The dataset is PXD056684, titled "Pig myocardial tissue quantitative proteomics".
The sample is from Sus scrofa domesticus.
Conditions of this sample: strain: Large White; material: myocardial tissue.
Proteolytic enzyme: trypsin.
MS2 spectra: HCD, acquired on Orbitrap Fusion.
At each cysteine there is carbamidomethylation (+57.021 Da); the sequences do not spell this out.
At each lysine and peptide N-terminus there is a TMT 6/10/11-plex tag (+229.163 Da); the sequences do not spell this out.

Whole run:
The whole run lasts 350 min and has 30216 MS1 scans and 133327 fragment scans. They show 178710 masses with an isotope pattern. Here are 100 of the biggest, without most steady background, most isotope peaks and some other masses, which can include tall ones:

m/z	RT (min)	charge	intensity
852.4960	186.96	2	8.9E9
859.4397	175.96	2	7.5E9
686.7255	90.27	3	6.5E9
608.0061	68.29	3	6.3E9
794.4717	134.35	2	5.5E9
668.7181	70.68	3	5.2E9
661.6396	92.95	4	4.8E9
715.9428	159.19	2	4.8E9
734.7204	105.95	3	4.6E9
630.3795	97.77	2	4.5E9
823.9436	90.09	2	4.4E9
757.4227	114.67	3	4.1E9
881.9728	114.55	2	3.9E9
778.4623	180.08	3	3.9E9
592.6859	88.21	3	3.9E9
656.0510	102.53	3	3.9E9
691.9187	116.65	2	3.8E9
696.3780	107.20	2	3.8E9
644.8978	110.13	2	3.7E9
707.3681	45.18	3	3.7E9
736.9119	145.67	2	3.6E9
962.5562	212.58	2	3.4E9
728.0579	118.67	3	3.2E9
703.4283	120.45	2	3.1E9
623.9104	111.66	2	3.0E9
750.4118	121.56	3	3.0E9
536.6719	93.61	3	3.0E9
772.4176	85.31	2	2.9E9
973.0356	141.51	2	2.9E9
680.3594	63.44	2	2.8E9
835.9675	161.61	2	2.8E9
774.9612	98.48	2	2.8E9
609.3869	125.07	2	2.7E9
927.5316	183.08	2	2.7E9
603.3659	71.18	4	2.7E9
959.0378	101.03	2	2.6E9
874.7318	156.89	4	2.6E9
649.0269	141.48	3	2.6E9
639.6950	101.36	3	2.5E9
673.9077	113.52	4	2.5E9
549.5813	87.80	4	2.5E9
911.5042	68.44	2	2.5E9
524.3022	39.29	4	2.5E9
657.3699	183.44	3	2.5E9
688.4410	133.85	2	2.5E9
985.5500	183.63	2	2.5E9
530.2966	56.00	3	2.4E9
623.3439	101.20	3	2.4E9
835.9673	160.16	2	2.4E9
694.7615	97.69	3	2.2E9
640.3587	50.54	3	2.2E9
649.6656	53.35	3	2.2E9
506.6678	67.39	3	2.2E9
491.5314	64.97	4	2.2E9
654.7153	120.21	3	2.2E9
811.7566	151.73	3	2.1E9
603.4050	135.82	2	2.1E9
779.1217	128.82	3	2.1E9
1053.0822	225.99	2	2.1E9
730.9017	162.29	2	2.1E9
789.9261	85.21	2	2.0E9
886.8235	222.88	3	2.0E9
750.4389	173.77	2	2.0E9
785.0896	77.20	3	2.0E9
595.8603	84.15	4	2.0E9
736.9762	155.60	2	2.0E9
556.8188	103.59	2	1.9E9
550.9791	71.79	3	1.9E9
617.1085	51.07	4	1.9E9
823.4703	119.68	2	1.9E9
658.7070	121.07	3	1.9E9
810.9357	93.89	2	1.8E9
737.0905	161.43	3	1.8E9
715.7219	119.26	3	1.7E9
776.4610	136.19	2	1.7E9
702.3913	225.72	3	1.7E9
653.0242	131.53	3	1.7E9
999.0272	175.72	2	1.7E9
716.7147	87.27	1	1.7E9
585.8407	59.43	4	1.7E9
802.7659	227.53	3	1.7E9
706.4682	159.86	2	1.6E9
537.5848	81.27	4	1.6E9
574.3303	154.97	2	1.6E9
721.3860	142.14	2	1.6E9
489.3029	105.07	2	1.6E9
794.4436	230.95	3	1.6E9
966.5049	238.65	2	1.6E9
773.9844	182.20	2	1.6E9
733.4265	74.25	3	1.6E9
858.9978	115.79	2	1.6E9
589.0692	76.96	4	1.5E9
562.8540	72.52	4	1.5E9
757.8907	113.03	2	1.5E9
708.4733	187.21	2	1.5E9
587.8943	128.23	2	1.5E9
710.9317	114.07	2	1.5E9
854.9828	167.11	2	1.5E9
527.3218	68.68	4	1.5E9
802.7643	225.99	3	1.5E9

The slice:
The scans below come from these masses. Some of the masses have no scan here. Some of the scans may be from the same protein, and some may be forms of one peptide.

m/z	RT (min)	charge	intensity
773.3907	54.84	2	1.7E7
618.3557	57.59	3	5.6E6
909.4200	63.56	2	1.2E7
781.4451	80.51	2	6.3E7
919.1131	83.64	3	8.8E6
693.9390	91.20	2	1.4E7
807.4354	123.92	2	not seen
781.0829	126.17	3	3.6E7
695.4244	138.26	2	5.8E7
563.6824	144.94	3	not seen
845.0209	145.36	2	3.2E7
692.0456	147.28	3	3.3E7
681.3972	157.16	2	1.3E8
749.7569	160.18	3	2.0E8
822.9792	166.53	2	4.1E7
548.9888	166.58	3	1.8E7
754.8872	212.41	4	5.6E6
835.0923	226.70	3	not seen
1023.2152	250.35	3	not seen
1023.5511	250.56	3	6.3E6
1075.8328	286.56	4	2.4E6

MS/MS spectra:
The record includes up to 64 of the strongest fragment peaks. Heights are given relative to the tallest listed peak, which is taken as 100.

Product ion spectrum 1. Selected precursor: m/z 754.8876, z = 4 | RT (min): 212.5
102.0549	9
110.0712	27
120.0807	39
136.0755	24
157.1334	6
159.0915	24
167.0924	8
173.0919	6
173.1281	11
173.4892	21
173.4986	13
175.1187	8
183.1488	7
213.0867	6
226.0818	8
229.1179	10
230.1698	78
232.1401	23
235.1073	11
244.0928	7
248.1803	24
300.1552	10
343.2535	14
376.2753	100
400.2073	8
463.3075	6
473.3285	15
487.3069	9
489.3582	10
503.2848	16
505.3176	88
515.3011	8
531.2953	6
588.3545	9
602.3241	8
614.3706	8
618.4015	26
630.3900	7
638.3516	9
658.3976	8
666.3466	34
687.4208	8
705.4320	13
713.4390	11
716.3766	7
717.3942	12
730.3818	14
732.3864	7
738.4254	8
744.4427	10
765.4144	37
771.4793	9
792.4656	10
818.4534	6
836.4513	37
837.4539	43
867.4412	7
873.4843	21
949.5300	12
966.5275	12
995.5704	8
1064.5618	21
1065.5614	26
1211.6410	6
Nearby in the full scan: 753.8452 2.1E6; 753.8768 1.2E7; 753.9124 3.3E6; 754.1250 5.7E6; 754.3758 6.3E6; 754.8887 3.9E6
Ranked matches:
1) TLGSVGEPINHEAWEWLHQVVGDGR selected as M+1 (90%)
From: Acetyl-coenzyme A synthetase (A0A480WRN0)
Fragment assignments: imm E (102.0549); imm H (110.0712); imm W (159.0915); y1 (175.1187); whole tag (230.1698); y2 (232.1401); a3 (473.3285); b4 (588.3545); y6 (602.3241); b5 (687.4208); y7 (730.3818); b12++ (732.3864); b6 (744.4427); y8 (867.4412); b7 (873.4843)

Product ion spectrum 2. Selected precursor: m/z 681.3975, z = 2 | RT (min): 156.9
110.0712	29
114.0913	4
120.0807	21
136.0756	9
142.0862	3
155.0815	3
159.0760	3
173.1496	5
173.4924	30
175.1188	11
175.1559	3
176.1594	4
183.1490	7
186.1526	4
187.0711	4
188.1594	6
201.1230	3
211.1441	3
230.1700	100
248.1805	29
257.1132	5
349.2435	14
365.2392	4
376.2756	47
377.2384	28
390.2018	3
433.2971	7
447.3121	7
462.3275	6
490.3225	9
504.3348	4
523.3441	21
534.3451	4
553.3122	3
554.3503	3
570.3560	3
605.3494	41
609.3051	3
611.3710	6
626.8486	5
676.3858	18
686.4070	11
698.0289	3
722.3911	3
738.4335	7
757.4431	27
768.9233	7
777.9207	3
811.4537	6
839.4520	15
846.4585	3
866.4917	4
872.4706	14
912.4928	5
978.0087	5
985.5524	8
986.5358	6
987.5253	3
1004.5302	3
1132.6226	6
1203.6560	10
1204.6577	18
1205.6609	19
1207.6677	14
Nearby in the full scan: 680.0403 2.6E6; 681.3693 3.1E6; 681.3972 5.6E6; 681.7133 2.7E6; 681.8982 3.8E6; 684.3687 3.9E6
Ranked matches:
1) FIDAYFK (99%)
From: Acetyl-coenzyme A synthetase (A0A480WRN0)
Fragment assignments: imm F (120.0807); imm Y (136.0756); int. DA-CO (159.0760); int. DA (187.0711); whole tag (230.1700); a1 (349.2435); y1 (376.2756); b1 (377.2384); a2 (462.3275); b2 (490.3225); y2 (523.3441); b3 (605.3494); b4 (676.3858); y3 (686.4070); y4 (757.4431); a5 (811.4537); b5 (839.4520); y5 (872.4706); y6 (985.5524)

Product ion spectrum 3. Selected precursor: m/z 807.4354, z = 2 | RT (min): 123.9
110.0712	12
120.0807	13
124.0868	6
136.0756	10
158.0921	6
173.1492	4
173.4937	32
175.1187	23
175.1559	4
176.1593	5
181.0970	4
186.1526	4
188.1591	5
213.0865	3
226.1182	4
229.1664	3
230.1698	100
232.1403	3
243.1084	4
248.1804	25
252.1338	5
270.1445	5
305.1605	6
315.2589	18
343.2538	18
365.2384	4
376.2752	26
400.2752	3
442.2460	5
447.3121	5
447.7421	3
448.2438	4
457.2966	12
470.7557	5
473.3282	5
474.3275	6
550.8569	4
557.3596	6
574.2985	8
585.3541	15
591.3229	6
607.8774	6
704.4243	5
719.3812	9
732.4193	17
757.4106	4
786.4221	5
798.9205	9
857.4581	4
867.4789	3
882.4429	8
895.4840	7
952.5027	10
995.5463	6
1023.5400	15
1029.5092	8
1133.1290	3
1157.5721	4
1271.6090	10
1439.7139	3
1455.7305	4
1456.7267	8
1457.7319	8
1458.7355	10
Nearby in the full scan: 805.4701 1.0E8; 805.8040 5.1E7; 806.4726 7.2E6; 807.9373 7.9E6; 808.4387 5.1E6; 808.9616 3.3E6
Ranked matches:
1) INQFYGAPTAFR (99%)
From: Acetyl-coenzyme A synthetase (A0A480WRN0)
Fragment assignments: imm F (120.0807); imm Y (136.0756); y1-NH3 (158.0921); y1 (175.1187); int. GAP (226.1182); whole tag (230.1698); int. APT-H2O (252.1338); int. APT (270.1445); y2-NH3 (305.1605); a1 (315.2589); b1 (343.2538); b2 (457.2966); a3 (557.3596); y5-NH3 (574.2985); b3 (585.3541); y5 (591.3229); a4 (704.4243); y7 (719.3812); b4 (732.4193); p-NH3++ (798.9205); y8 (882.4429); b5 (895.4840); b6 (952.5027); a7 (995.5463); b7 (1023.5400); y9 (1029.5092); y10 (1157.5721); y11 (1271.6090)

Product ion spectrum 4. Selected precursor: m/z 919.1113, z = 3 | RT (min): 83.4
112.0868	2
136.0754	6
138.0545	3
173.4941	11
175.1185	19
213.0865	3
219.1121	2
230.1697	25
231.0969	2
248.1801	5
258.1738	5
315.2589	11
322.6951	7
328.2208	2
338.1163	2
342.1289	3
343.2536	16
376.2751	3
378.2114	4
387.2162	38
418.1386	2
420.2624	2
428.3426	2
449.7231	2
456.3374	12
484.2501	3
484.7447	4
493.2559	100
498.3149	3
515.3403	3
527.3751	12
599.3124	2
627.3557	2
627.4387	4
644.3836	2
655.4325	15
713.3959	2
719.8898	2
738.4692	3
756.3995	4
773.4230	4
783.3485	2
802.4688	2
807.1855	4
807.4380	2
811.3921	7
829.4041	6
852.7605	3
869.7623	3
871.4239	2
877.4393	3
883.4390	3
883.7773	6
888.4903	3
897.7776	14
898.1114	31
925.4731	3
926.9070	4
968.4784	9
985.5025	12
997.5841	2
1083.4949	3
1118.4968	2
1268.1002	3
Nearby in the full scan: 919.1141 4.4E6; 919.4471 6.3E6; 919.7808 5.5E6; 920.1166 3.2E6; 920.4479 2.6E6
Ranked matches: unidentified

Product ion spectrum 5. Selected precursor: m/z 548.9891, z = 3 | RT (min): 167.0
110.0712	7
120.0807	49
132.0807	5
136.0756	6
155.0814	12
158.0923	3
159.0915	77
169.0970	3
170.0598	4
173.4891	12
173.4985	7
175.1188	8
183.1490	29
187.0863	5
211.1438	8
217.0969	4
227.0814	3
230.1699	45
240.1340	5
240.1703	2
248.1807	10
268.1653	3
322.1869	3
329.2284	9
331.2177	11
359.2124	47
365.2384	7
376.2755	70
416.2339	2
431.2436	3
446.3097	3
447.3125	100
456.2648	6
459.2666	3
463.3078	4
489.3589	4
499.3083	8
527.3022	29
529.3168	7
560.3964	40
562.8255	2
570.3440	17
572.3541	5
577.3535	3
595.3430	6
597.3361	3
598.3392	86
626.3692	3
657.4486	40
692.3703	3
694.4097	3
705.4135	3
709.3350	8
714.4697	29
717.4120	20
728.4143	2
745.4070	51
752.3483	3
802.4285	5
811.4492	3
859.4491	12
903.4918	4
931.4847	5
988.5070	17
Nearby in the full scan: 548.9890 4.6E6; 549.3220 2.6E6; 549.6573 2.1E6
Ranked matches:
1) EPAAFWGPLAK (99%)
From: Acetyl-coenzyme A synthetase (A0A480WRN0)
Fragment assignments: imm F (120.0807); int. GP (155.0814); imm W (159.0915); int. PA (169.0970); int. PL-CO (183.1490); int. PL (211.1438); whole tag (230.1699); int. PAA (240.1340); int. GPL (268.1653); y4++ (329.2284); a1 (331.2177); b1 (359.2124); y1 (376.2755); y2 (447.3125); b2 (456.2648); a3 (499.3083); b3 (527.3022); y3 (560.3964); a4 (570.3440); b4 (598.3392); y4 (657.4486); y5 (714.4697); a5 (717.4120); b5 (745.4070); a6 (903.4918); b6 (931.4847); b7 (988.5070)

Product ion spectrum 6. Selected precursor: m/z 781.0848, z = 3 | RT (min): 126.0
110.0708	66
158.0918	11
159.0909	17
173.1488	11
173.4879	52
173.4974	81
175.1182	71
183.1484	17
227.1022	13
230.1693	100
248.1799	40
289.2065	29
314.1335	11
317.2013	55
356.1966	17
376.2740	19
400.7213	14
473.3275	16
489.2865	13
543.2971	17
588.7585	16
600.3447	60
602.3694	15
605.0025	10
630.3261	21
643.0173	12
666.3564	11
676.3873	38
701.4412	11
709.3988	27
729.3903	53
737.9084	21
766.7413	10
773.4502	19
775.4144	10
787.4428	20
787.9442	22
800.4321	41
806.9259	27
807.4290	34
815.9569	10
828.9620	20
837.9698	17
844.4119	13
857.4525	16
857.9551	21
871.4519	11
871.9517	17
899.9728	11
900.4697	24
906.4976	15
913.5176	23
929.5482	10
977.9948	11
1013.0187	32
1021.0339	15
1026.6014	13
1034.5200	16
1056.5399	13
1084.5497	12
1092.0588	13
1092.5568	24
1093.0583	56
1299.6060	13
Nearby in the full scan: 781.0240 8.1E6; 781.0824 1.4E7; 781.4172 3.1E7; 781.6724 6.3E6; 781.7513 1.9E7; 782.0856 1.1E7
Ranked matches:
1) SPESVALIWERDEPGTAVR (99%)
From: Acetyl-coenzyme A synthetase (A0A480WRN0)
Fragment assignments: y1-NH3 (158.0918); imm W (159.0909); y1 (175.1182); whole tag (230.1693); a1 (289.2065); int. PES (314.1335); b1 (317.2013); b3 (543.2971); y6 (600.3447); b4 (630.3261); b5 (729.3903); b6 (800.4321); b12++ (806.9259); b12++ isotope (807.4290); y8 (844.4119); b13++ (871.4519); b13++ isotope (871.9517); y16++ (899.9728); b7 (913.5176); y18++ (1013.0187); b8 (1026.6014); b17++ (1034.5200)

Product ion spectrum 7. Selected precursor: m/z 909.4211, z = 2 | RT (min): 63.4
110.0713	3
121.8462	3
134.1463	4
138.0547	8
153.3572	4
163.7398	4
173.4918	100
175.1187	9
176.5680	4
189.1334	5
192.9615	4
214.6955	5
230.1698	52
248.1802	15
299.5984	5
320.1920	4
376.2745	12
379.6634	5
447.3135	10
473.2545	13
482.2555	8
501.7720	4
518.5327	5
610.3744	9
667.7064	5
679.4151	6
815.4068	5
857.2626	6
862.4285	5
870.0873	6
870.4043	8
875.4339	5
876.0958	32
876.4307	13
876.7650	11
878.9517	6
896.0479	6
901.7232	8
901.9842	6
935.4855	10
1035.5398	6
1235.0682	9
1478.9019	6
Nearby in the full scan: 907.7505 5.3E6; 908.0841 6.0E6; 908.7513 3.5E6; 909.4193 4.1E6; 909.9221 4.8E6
Ranked matches: not identified

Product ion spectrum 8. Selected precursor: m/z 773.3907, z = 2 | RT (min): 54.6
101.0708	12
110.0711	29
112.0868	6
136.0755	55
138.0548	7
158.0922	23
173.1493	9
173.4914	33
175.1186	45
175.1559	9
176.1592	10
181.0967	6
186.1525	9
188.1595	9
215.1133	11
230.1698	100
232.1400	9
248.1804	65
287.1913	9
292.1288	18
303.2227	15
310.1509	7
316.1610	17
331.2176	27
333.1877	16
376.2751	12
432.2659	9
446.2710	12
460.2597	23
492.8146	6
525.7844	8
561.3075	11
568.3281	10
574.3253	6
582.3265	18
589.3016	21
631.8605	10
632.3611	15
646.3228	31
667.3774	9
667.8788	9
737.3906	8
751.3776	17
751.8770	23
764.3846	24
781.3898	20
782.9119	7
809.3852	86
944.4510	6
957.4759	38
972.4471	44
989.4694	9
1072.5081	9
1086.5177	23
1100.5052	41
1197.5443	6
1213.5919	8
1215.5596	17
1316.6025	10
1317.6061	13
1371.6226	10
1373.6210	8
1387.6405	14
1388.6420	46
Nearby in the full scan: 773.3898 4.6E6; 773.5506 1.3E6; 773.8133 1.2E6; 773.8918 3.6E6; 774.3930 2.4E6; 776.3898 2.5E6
Ranked matches:
1) TEEGYYQITGR (99%)
From: Acetyl-coenzyme A synthetase (A0A480WRN0)
Fragment assignments: imm Q (101.0708); imm R-NH3 (112.0868); imm Y (136.0755); y1-NH3 (158.0922); y1 (175.1186); y2-NH3 (215.1133); whole tag (230.1698); y2 (232.1400); int. YQ (292.1288); a1 (303.2227); y3-NH3 (316.1610); b1 (331.2176); y3 (333.1877); a2 (432.2659); y4 (446.2710); b2 (460.2597); a3 (561.3075); y5 (574.3253); b3 (589.3016); b4 (646.3228); y6 (737.3906); p-H2O++ (764.3846); a5 (781.3898); b5 (809.3852); a6 (944.4510); y8 (957.4759); b6 (972.4471); a7 (1072.5081); y9 (1086.5177); b7 (1100.5052); y10-H2O (1197.5443); b8 (1213.5919); y10 (1215.5596)

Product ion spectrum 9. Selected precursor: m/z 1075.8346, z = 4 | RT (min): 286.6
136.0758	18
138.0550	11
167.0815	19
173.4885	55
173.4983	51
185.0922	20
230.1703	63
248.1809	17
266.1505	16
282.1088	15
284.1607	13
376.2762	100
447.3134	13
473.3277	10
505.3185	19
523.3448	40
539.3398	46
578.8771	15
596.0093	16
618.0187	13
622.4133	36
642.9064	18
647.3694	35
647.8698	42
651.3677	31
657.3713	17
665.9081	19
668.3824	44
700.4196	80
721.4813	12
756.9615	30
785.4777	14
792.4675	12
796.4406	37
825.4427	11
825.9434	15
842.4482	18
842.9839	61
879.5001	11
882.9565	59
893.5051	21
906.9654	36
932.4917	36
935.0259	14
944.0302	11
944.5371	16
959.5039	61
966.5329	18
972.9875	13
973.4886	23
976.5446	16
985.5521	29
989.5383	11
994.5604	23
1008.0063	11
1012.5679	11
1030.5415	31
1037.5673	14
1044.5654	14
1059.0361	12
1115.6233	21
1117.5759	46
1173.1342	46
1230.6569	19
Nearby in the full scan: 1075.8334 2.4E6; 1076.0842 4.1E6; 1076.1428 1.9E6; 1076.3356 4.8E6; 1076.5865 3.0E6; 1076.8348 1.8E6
Ranked matches:
1) KIVTGQAQDLGDTTTLEDPSVISEILSAYQEYK (99%)
From: Acetyl-coenzyme A synthetase (A0A480WRN0)
Fragment assignments: imm Y (136.0758); int. PS-H2O (167.0815); int. PS (185.0922); whole tag (230.1703); int. PSV-H2O (266.1505); int. PSV (284.1607); y1 (376.2762); y2 (539.3398); b7++ (578.8771); b8++ (642.9064); y3 (668.3824); b9++ (700.4196); b10++ (756.9615); b11++ (785.4777); y4 (796.4406); b12++ (842.9839); b13++ (893.5051); b14-H2O++ (935.0259); b14++ (944.0302); b14++ isotope (944.5371); y5 (959.5039); b15-H2O++ (985.5521); b15++ (994.5604); y6 (1030.5415); b17++ (1115.6233); y7 (1117.5759); b18++ (1173.1342); y8 (1230.6569)

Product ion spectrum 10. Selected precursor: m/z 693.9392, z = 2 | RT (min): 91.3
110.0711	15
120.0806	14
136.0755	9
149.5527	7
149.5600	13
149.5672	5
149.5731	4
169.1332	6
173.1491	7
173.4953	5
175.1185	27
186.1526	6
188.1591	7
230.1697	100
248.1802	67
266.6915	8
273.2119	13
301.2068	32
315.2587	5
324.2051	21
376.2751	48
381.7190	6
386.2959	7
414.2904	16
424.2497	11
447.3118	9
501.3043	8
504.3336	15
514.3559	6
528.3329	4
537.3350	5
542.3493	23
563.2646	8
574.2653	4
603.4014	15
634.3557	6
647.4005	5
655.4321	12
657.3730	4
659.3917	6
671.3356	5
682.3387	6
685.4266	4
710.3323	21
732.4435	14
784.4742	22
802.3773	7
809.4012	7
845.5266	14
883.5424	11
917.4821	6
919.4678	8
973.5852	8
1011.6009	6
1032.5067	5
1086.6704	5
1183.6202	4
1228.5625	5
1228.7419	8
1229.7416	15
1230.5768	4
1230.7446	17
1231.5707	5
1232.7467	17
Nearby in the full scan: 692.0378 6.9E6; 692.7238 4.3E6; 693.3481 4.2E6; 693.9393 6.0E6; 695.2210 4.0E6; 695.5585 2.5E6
Ranked matches:
1) ALQLEVQK (99%)
From: Kinectin 1 (KTN1, A0A4X1W7P8)
Fragment assignments: whole tag (230.1697); a1 (273.2119); b1 (301.2068); y1 (376.2751); a2 (386.2959); b2 (414.2904); y2 (504.3336); a3 (514.3559); b3 (542.3493); y3 (603.4014); b4 (655.4321); p-NH3++ (685.4266); y4 (732.4435); b5 (784.4742); y5 (845.5266); b6 (883.5424); y6 (973.5852); b7 (1011.6009); y7 (1086.6704)

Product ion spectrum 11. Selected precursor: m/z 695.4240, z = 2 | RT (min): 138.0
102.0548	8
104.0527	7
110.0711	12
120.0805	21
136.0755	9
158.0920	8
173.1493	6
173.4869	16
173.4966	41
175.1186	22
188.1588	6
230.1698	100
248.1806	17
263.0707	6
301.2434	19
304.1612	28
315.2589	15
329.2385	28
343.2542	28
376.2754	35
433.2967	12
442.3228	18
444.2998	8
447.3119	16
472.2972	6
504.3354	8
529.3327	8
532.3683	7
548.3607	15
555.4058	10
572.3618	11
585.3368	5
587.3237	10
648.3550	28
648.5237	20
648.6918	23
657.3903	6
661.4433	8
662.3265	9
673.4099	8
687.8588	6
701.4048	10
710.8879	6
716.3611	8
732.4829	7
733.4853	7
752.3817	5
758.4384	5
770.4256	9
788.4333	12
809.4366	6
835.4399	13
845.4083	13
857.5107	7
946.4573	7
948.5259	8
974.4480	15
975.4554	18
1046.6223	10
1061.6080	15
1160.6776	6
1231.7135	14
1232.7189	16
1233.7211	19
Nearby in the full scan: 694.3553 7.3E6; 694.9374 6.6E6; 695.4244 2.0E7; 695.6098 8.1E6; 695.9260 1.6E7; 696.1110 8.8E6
Ranked matches:
1) VLITFNQGLR (98%)
From: Acetyl-coenzyme A synthetase (A0A480WRN0)
Fragment assignments: imm F (120.0805); y1-NH3 (158.0920); y1 (175.1186); whole tag (230.1698); a1 (301.2434); b1 (329.2385); b2 (442.3228); b3 (555.4058); y5 (587.3237); y7 (835.4399); y8 (948.5259); y9 (1061.6080)
Looks chimeric with: LEDEEEMNAELTAK (3+, m/z 694.02): y1 (376.2754); y2 (447.3119); b2 (472.2972); y3 (548.3607); y4 (661.4433); b4 (716.3611); b5 (845.4083); b6 (974.4480)

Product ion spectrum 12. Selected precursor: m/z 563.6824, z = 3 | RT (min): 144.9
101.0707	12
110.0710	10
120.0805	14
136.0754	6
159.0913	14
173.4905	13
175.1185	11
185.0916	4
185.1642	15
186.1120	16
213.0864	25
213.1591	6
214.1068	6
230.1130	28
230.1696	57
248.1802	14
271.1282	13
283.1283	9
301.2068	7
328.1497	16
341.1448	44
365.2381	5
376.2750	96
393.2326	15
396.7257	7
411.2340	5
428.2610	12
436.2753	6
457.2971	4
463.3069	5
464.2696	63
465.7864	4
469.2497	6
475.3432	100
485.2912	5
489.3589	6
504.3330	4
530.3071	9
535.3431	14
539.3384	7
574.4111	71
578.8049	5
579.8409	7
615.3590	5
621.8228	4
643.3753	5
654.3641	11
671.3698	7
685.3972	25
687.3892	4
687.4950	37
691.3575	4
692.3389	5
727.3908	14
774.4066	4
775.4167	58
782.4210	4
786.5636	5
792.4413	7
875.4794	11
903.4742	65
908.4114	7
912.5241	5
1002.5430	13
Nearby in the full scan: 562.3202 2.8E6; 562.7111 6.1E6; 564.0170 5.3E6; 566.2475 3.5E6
Ranked matches:
1) YAVPDQVLVVK (99%)
From: Acetyl-coenzyme A synthetase (A0A480WRN0)
Fragment assignments: imm Q (101.0707); imm Y (136.0754); int. PD-CO (185.0916); int. VL-CO (185.1642); int. PD (213.0864); int. VL (213.1591); whole tag (230.1696); int. PDQ (341.1448); a1 (365.2381); y1 (376.2750); b1 (393.2326); a2 (436.2753); b2 (464.2696); y2 (475.3432); a3 (535.3431); y3 (574.4111); y4 (687.4950); b5 (775.4167); y5 (786.5636); a6 (875.4794); b6 (903.4742); b7 (1002.5430)

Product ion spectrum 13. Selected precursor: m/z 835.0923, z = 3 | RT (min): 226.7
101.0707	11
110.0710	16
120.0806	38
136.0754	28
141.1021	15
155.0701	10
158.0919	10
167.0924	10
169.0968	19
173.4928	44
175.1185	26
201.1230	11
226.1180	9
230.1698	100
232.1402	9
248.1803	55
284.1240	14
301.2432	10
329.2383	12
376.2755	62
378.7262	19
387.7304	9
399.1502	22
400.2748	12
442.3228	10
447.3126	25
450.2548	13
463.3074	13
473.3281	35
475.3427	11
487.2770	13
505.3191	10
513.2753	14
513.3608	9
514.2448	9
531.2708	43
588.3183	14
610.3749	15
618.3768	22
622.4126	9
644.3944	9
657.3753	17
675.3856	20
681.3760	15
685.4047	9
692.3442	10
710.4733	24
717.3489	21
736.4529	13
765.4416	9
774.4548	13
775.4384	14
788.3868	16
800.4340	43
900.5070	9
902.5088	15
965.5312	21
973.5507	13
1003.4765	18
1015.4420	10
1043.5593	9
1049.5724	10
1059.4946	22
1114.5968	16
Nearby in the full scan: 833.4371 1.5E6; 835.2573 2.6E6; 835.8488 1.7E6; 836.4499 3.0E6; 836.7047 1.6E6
Ranked matches:
1) VLEGGDVSGALCLSQAWPGMAR (99%)
From: Acetyl-coenzyme A synthetase (A0A480WRN0)
Fragment assignments: imm Q (101.0707); y1-NH3 (158.0919); y1 (175.1185); whole tag (230.1698); a1 (301.2432); b1 (329.2383); b2 (442.3228); y5-NH3 (514.2448); y5 (531.2708); b4-H2O (610.3749); b5 (685.4047); y6 (717.3489); y7 (788.3868); b6 (800.4340); y9 (1003.4765); b9 (1043.5593); b10 (1114.5968)

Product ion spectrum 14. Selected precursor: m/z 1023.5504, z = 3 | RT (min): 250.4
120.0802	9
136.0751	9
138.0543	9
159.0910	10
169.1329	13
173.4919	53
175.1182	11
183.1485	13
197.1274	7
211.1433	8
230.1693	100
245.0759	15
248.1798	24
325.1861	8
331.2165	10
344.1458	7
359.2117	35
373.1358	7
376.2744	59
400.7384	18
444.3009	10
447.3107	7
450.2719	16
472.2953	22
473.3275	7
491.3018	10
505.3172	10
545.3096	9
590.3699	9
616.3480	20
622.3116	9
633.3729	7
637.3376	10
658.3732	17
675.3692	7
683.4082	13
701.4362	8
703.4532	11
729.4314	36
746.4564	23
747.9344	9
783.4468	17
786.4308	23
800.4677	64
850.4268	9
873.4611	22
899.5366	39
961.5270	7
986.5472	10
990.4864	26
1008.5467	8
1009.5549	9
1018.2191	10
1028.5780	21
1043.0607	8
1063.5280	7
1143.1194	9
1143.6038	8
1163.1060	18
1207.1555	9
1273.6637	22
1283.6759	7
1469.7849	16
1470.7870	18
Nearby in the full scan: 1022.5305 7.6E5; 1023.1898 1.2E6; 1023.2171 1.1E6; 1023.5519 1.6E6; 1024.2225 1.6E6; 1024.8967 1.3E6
Ranked matches:
1) LSDALAVEDEQVVPVPLNVVESSSSVR selected as M+1 (99%)
From: Kinectin 1 (KTN1, A0A4X1W7P8)
Fragment assignments: y1 (175.1182); whole tag (230.1693); int. PLN (325.1861); int. VED (344.1458); int. DEQ (373.1358); b3 (545.3096); b4 (616.3480); y6 (622.3116); y12++ (637.3376); a5 (701.4362); b5 (729.4314); b6 (800.4677); y8 (850.4268); b7 (899.5366); b8 (1028.5780); y10 (1063.5280); b9 (1143.6038); y12 (1273.6637); y14 (1469.7849); y14 isotope (1470.7870)

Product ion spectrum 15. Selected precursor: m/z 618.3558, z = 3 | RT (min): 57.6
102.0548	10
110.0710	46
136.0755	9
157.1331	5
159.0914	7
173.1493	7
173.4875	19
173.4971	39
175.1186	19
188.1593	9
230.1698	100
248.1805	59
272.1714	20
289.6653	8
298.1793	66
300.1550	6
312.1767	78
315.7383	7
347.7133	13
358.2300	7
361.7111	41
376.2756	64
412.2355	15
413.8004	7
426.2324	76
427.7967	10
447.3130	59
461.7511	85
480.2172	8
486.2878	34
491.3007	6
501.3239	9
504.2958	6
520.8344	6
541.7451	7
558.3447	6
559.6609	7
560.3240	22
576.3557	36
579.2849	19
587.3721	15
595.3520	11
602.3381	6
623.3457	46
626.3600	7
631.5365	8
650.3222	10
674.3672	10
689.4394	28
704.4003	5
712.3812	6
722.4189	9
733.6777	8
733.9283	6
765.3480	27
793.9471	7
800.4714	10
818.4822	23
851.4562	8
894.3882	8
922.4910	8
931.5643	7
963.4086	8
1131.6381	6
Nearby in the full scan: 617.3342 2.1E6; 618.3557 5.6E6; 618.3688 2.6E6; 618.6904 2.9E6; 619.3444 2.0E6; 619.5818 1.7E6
Ranked matches:
1) QQHVEAIELEAK (99%)
From: Kinectin 1 (KTN1, A0A4X1W7P8)
Fragment assignments: imm E (102.0548); imm H (110.0710); whole tag (230.1698); int. VEA (300.1550); b3++ (312.1767); b1 (358.2300); b4++ (361.7111); y1 (376.2756); b5++ (426.2324); y2 (447.3130); b6++ (461.7511); b2 (486.2878); y3-H2O (558.3447); y3 (576.3557); a3 (595.3520); b3 (623.3457); y4 (689.4394); b4-H2O (704.4003); b4 (722.4189); y5-H2O (800.4714); y5 (818.4822); b5 (851.4562); b6 (922.4910); y6 (931.5643); y8 (1131.6381)

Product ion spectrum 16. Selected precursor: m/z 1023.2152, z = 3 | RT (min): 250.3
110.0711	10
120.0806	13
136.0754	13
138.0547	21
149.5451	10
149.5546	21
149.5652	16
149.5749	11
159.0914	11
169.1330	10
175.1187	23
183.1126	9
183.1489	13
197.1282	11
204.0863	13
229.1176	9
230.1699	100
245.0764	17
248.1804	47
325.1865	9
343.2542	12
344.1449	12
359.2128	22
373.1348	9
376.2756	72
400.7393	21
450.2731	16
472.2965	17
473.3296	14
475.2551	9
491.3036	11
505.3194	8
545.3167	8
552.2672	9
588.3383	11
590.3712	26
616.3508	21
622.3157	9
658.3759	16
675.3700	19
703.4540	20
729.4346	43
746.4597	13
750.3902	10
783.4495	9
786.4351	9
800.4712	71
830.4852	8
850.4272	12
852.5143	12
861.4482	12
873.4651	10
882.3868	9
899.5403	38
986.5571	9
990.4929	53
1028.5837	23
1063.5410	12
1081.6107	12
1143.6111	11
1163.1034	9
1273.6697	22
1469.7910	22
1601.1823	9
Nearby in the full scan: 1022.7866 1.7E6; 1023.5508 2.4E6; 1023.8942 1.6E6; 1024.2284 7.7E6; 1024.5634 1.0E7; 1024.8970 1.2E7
Ranked matches:
1) LSDALAVEDEQVVPVPLNVVESSSSVR (99%)
From: Kinectin 1 (KTN1, A0A4X1W7P8)
Fragment assignments: y1 (175.1187); whole tag (230.1699); int. PLN (325.1865); b1 (343.2542); int. VED (344.1449); int. DEQ (373.1348); y9++ (475.2551); b3 (545.3167); b4 (616.3508); y6 (622.3157); b5 (729.4346); b6 (800.4712); y8 (850.4272); b7 (899.5403); b8 (1028.5837); y10 (1063.5410); b9 (1143.6111); y12 (1273.6697); y14 (1469.7910)

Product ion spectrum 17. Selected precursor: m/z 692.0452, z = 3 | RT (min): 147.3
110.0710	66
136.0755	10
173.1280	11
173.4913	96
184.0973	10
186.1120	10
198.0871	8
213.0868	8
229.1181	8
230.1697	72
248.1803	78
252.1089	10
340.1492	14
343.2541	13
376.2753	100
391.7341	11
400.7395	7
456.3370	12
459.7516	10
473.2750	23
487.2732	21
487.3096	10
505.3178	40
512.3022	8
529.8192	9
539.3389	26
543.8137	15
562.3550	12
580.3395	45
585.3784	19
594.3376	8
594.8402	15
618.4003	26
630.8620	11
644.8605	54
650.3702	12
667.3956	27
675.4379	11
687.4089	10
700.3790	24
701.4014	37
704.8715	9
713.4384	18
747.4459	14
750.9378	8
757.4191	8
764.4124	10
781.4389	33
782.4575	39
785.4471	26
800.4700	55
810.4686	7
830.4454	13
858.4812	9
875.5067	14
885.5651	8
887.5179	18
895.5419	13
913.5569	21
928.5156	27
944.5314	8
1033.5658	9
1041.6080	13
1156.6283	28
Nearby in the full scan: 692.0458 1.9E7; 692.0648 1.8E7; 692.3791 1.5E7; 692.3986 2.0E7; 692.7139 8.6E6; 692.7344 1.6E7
Ranked matches:
1) REREHLEM[+15.9949]ELEK selected as M+1 (50%)
From: Kinectin 1 (KTN1, A0A4X1W7P8), if the peptide is right
Fragment assignments: imm H (110.0710); whole tag (230.1697); y1 (376.2753); b4-H2O++ (391.7341); b4++ (400.7395); y2-H2O (487.3096); y2 (505.3178); y3 (618.4003); y4 (747.4459); b4-H2O (782.4575); b4 (800.4700); b6-NH3 (1033.5658)

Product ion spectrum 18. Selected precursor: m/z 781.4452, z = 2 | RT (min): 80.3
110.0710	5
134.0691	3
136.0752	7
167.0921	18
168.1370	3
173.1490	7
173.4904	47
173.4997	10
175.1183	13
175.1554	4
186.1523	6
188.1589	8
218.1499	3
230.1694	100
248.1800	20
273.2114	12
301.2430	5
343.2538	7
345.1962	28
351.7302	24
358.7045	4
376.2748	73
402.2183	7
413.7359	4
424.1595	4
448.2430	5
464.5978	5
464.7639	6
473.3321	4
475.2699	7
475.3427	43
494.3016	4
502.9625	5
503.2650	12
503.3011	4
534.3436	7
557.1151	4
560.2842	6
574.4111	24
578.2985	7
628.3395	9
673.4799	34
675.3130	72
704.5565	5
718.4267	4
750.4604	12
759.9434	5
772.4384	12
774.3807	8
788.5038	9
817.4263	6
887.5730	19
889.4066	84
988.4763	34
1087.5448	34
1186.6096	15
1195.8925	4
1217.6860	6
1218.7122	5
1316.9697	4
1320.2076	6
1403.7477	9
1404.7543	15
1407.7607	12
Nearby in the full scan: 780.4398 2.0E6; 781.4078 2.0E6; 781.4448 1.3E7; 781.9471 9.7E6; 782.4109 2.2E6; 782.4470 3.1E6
Ranked matches:
1) DGTGDVDVVVK (99%)
From: Acetyl-coenzyme A synthetase (A0A480WRN0)
Fragment assignments: whole tag (230.1694); b1 (345.1962); y1 (376.2748); b2 (402.2183); a3 (475.2699); y2 (475.3427); b3 (503.2650); b4 (560.2842); y3 (574.4111); y4 (673.4799); b5 (675.3130); p-H2O++ (772.4384); b6 (774.3807); y5 (788.5038); y6 (887.5730); b7 (889.4066); b8 (988.4763); b9 (1087.5448); b10 (1186.6096); y10 (1217.6860)

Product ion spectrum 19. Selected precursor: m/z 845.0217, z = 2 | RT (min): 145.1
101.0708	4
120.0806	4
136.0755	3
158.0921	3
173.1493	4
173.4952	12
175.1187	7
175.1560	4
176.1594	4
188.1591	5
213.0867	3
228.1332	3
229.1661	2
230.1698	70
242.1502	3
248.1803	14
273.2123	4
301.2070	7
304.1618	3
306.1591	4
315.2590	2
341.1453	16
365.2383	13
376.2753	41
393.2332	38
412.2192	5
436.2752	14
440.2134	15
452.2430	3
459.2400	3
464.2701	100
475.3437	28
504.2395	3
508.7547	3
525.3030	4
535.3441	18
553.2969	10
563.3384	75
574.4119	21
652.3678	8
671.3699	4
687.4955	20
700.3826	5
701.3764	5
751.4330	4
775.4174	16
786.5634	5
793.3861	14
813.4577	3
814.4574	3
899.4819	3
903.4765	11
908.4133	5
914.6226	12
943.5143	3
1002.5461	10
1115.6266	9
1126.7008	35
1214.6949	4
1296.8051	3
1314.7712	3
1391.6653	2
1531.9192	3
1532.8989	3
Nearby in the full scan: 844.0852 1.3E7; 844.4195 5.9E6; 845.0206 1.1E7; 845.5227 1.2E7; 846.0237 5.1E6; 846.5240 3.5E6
The same neutral mass as scan 12, in a different charge state and at about the same time. The peaks in common include that scan's b5, b6, b7, y1, y2, y3, y4 and y5.
Ranked matches:
1) YAVPDQVLVVK (99%)
From: Acetyl-coenzyme A synthetase (A0A480WRN0)
Fragment assignments: imm Q (101.0708); imm Y (136.0755); int. PD (213.0867); int. QV (228.1332); whole tag (230.1698); int. PDQ (341.1453); a1 (365.2383); y1 (376.2753); b1 (393.2332); a2 (436.2752); int. VPDQ (440.2134); b2 (464.2701); y2 (475.3437); a3 (535.3441); int. PDQVL (553.2969); b3 (563.3384); y3 (574.4119); int. PDQVLV (652.3678); y4 (687.4955); b5 (775.4174); y5 (786.5634); b6 (903.4765); y6 (914.6226); b7 (1002.5461); b8 (1115.6266); y8 (1126.7008); b9 (1214.6949); y10 (1296.8051)

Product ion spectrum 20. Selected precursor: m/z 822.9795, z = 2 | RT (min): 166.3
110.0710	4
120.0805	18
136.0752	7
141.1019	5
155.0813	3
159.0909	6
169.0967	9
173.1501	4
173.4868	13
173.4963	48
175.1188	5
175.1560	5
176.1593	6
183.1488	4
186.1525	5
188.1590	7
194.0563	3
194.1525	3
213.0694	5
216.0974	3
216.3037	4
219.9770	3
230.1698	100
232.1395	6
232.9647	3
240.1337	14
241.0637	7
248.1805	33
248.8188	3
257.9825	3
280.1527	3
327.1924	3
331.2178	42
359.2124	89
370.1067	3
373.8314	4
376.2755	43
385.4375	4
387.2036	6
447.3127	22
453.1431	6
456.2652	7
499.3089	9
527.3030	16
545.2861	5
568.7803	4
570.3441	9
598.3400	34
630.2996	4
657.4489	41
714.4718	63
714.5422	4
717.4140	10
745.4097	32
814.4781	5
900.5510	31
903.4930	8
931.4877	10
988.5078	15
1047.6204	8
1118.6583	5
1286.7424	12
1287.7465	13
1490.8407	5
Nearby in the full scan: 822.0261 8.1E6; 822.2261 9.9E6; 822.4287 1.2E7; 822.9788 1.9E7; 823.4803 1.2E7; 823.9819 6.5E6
Same neutral mass as scan 5, in a different charge state. Recurring here: scan 5's b4, b5, b6, b7, y1, y2, y4 and y5.
Ranked matches:
1) EPAAFWGPLAK (99%)
From: Acetyl-coenzyme A synthetase (A0A480WRN0)
Fragment assignments: imm F (120.0805); int. PA-CO (141.1019); int. GP (155.0813); imm W (159.0909); int. PA (169.0967); whole tag (230.1698); int. PAA (240.1337); a1 (331.2178); b1 (359.2124); y1 (376.2755); int. PAAF (387.2036); y2 (447.3127); b2 (456.2652); a3 (499.3089); b3 (527.3030); a4 (570.3441); b4 (598.3400); int. PAAFWG (630.2996); y4 (657.4489); y5 (714.4718); a5 (717.4140); b5 (745.4097); y6 (900.5510); a6 (903.4930); b6 (931.4877); b7 (988.5078); y7 (1047.6204); y8 (1118.6583); y10 (1286.7424); y10 isotope (1287.7465)

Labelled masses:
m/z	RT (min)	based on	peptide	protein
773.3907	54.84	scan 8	TEEGYYQITGR	Acetyl-coenzyme A synthetase (A0A480WRN0)
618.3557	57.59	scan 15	QQHVEAIELEAK	KTN1
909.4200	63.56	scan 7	unknown	-
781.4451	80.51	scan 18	DGTGDVDVVVK	Acetyl-coenzyme A synthetase (A0A480WRN0)
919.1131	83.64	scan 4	unknown	-
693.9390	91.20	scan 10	ALQLEVQK	KTN1
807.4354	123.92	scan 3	INQFYGAPTAFR	Acetyl-coenzyme A synthetase (A0A480WRN0)
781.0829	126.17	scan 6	SPESVALIWERDEPGTAVR	Acetyl-coenzyme A synthetase (A0A480WRN0)
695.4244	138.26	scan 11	VLITFNQGLR	Acetyl-coenzyme A synthetase (A0A480WRN0)
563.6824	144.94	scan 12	YAVPDQVLVVK	Acetyl-coenzyme A synthetase (A0A480WRN0)
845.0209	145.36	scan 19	YAVPDQVLVVK	Acetyl-coenzyme A synthetase (A0A480WRN0)
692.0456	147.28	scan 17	REREHLEM[+15.9949]ELEK selected as M+1 (only a guess)	KTN1, if the peptide is right
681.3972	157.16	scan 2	FIDAYFK	Acetyl-coenzyme A synthetase (A0A480WRN0)
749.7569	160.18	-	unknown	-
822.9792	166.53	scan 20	EPAAFWGPLAK	Acetyl-coenzyme A synthetase (A0A480WRN0)
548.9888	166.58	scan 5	EPAAFWGPLAK	Acetyl-coenzyme A synthetase (A0A480WRN0)
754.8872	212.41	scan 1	TLGSVGEPINHEAWEWLHQVVGDGR selected as M+1	Acetyl-coenzyme A synthetase (A0A480WRN0)
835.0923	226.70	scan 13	VLEGGDVSGALCLSQAWPGMAR	Acetyl-coenzyme A synthetase (A0A480WRN0)
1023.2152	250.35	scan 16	LSDALAVEDEQVVPVPLNVVESSSSVR	KTN1
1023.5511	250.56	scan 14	LSDALAVEDEQVVPVPLNVVESSSSVR selected as M+1	KTN1
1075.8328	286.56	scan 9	KIVTGQAQDLGDTTTLEDPSVISEILSAYQEYK	Acetyl-coenzyme A synthetase (A0A480WRN0)

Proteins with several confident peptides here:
- Scans 1, 2, 3, 5, 6, 8, 9, 11, 12, 13, 18, 19 and 20: 11 peptides of Acetyl-coenzyme A synthetase (A0A480WRN0). These scans cover residues 52-62, 106-124, 199-208, 365-376, 396-420, 471-492, 501-507, 522-532, 584-594, 607-617 and 634-666 of its 672 residues.
- Scans 10, 14, 15 and 16: 3 peptides of Kinectin 1 (KTN1, A0A4X1W7P8). These scans cover residues 86-112, 709-716 and 1062-1073 of its 1380 residues. Scan 17 may belong here too.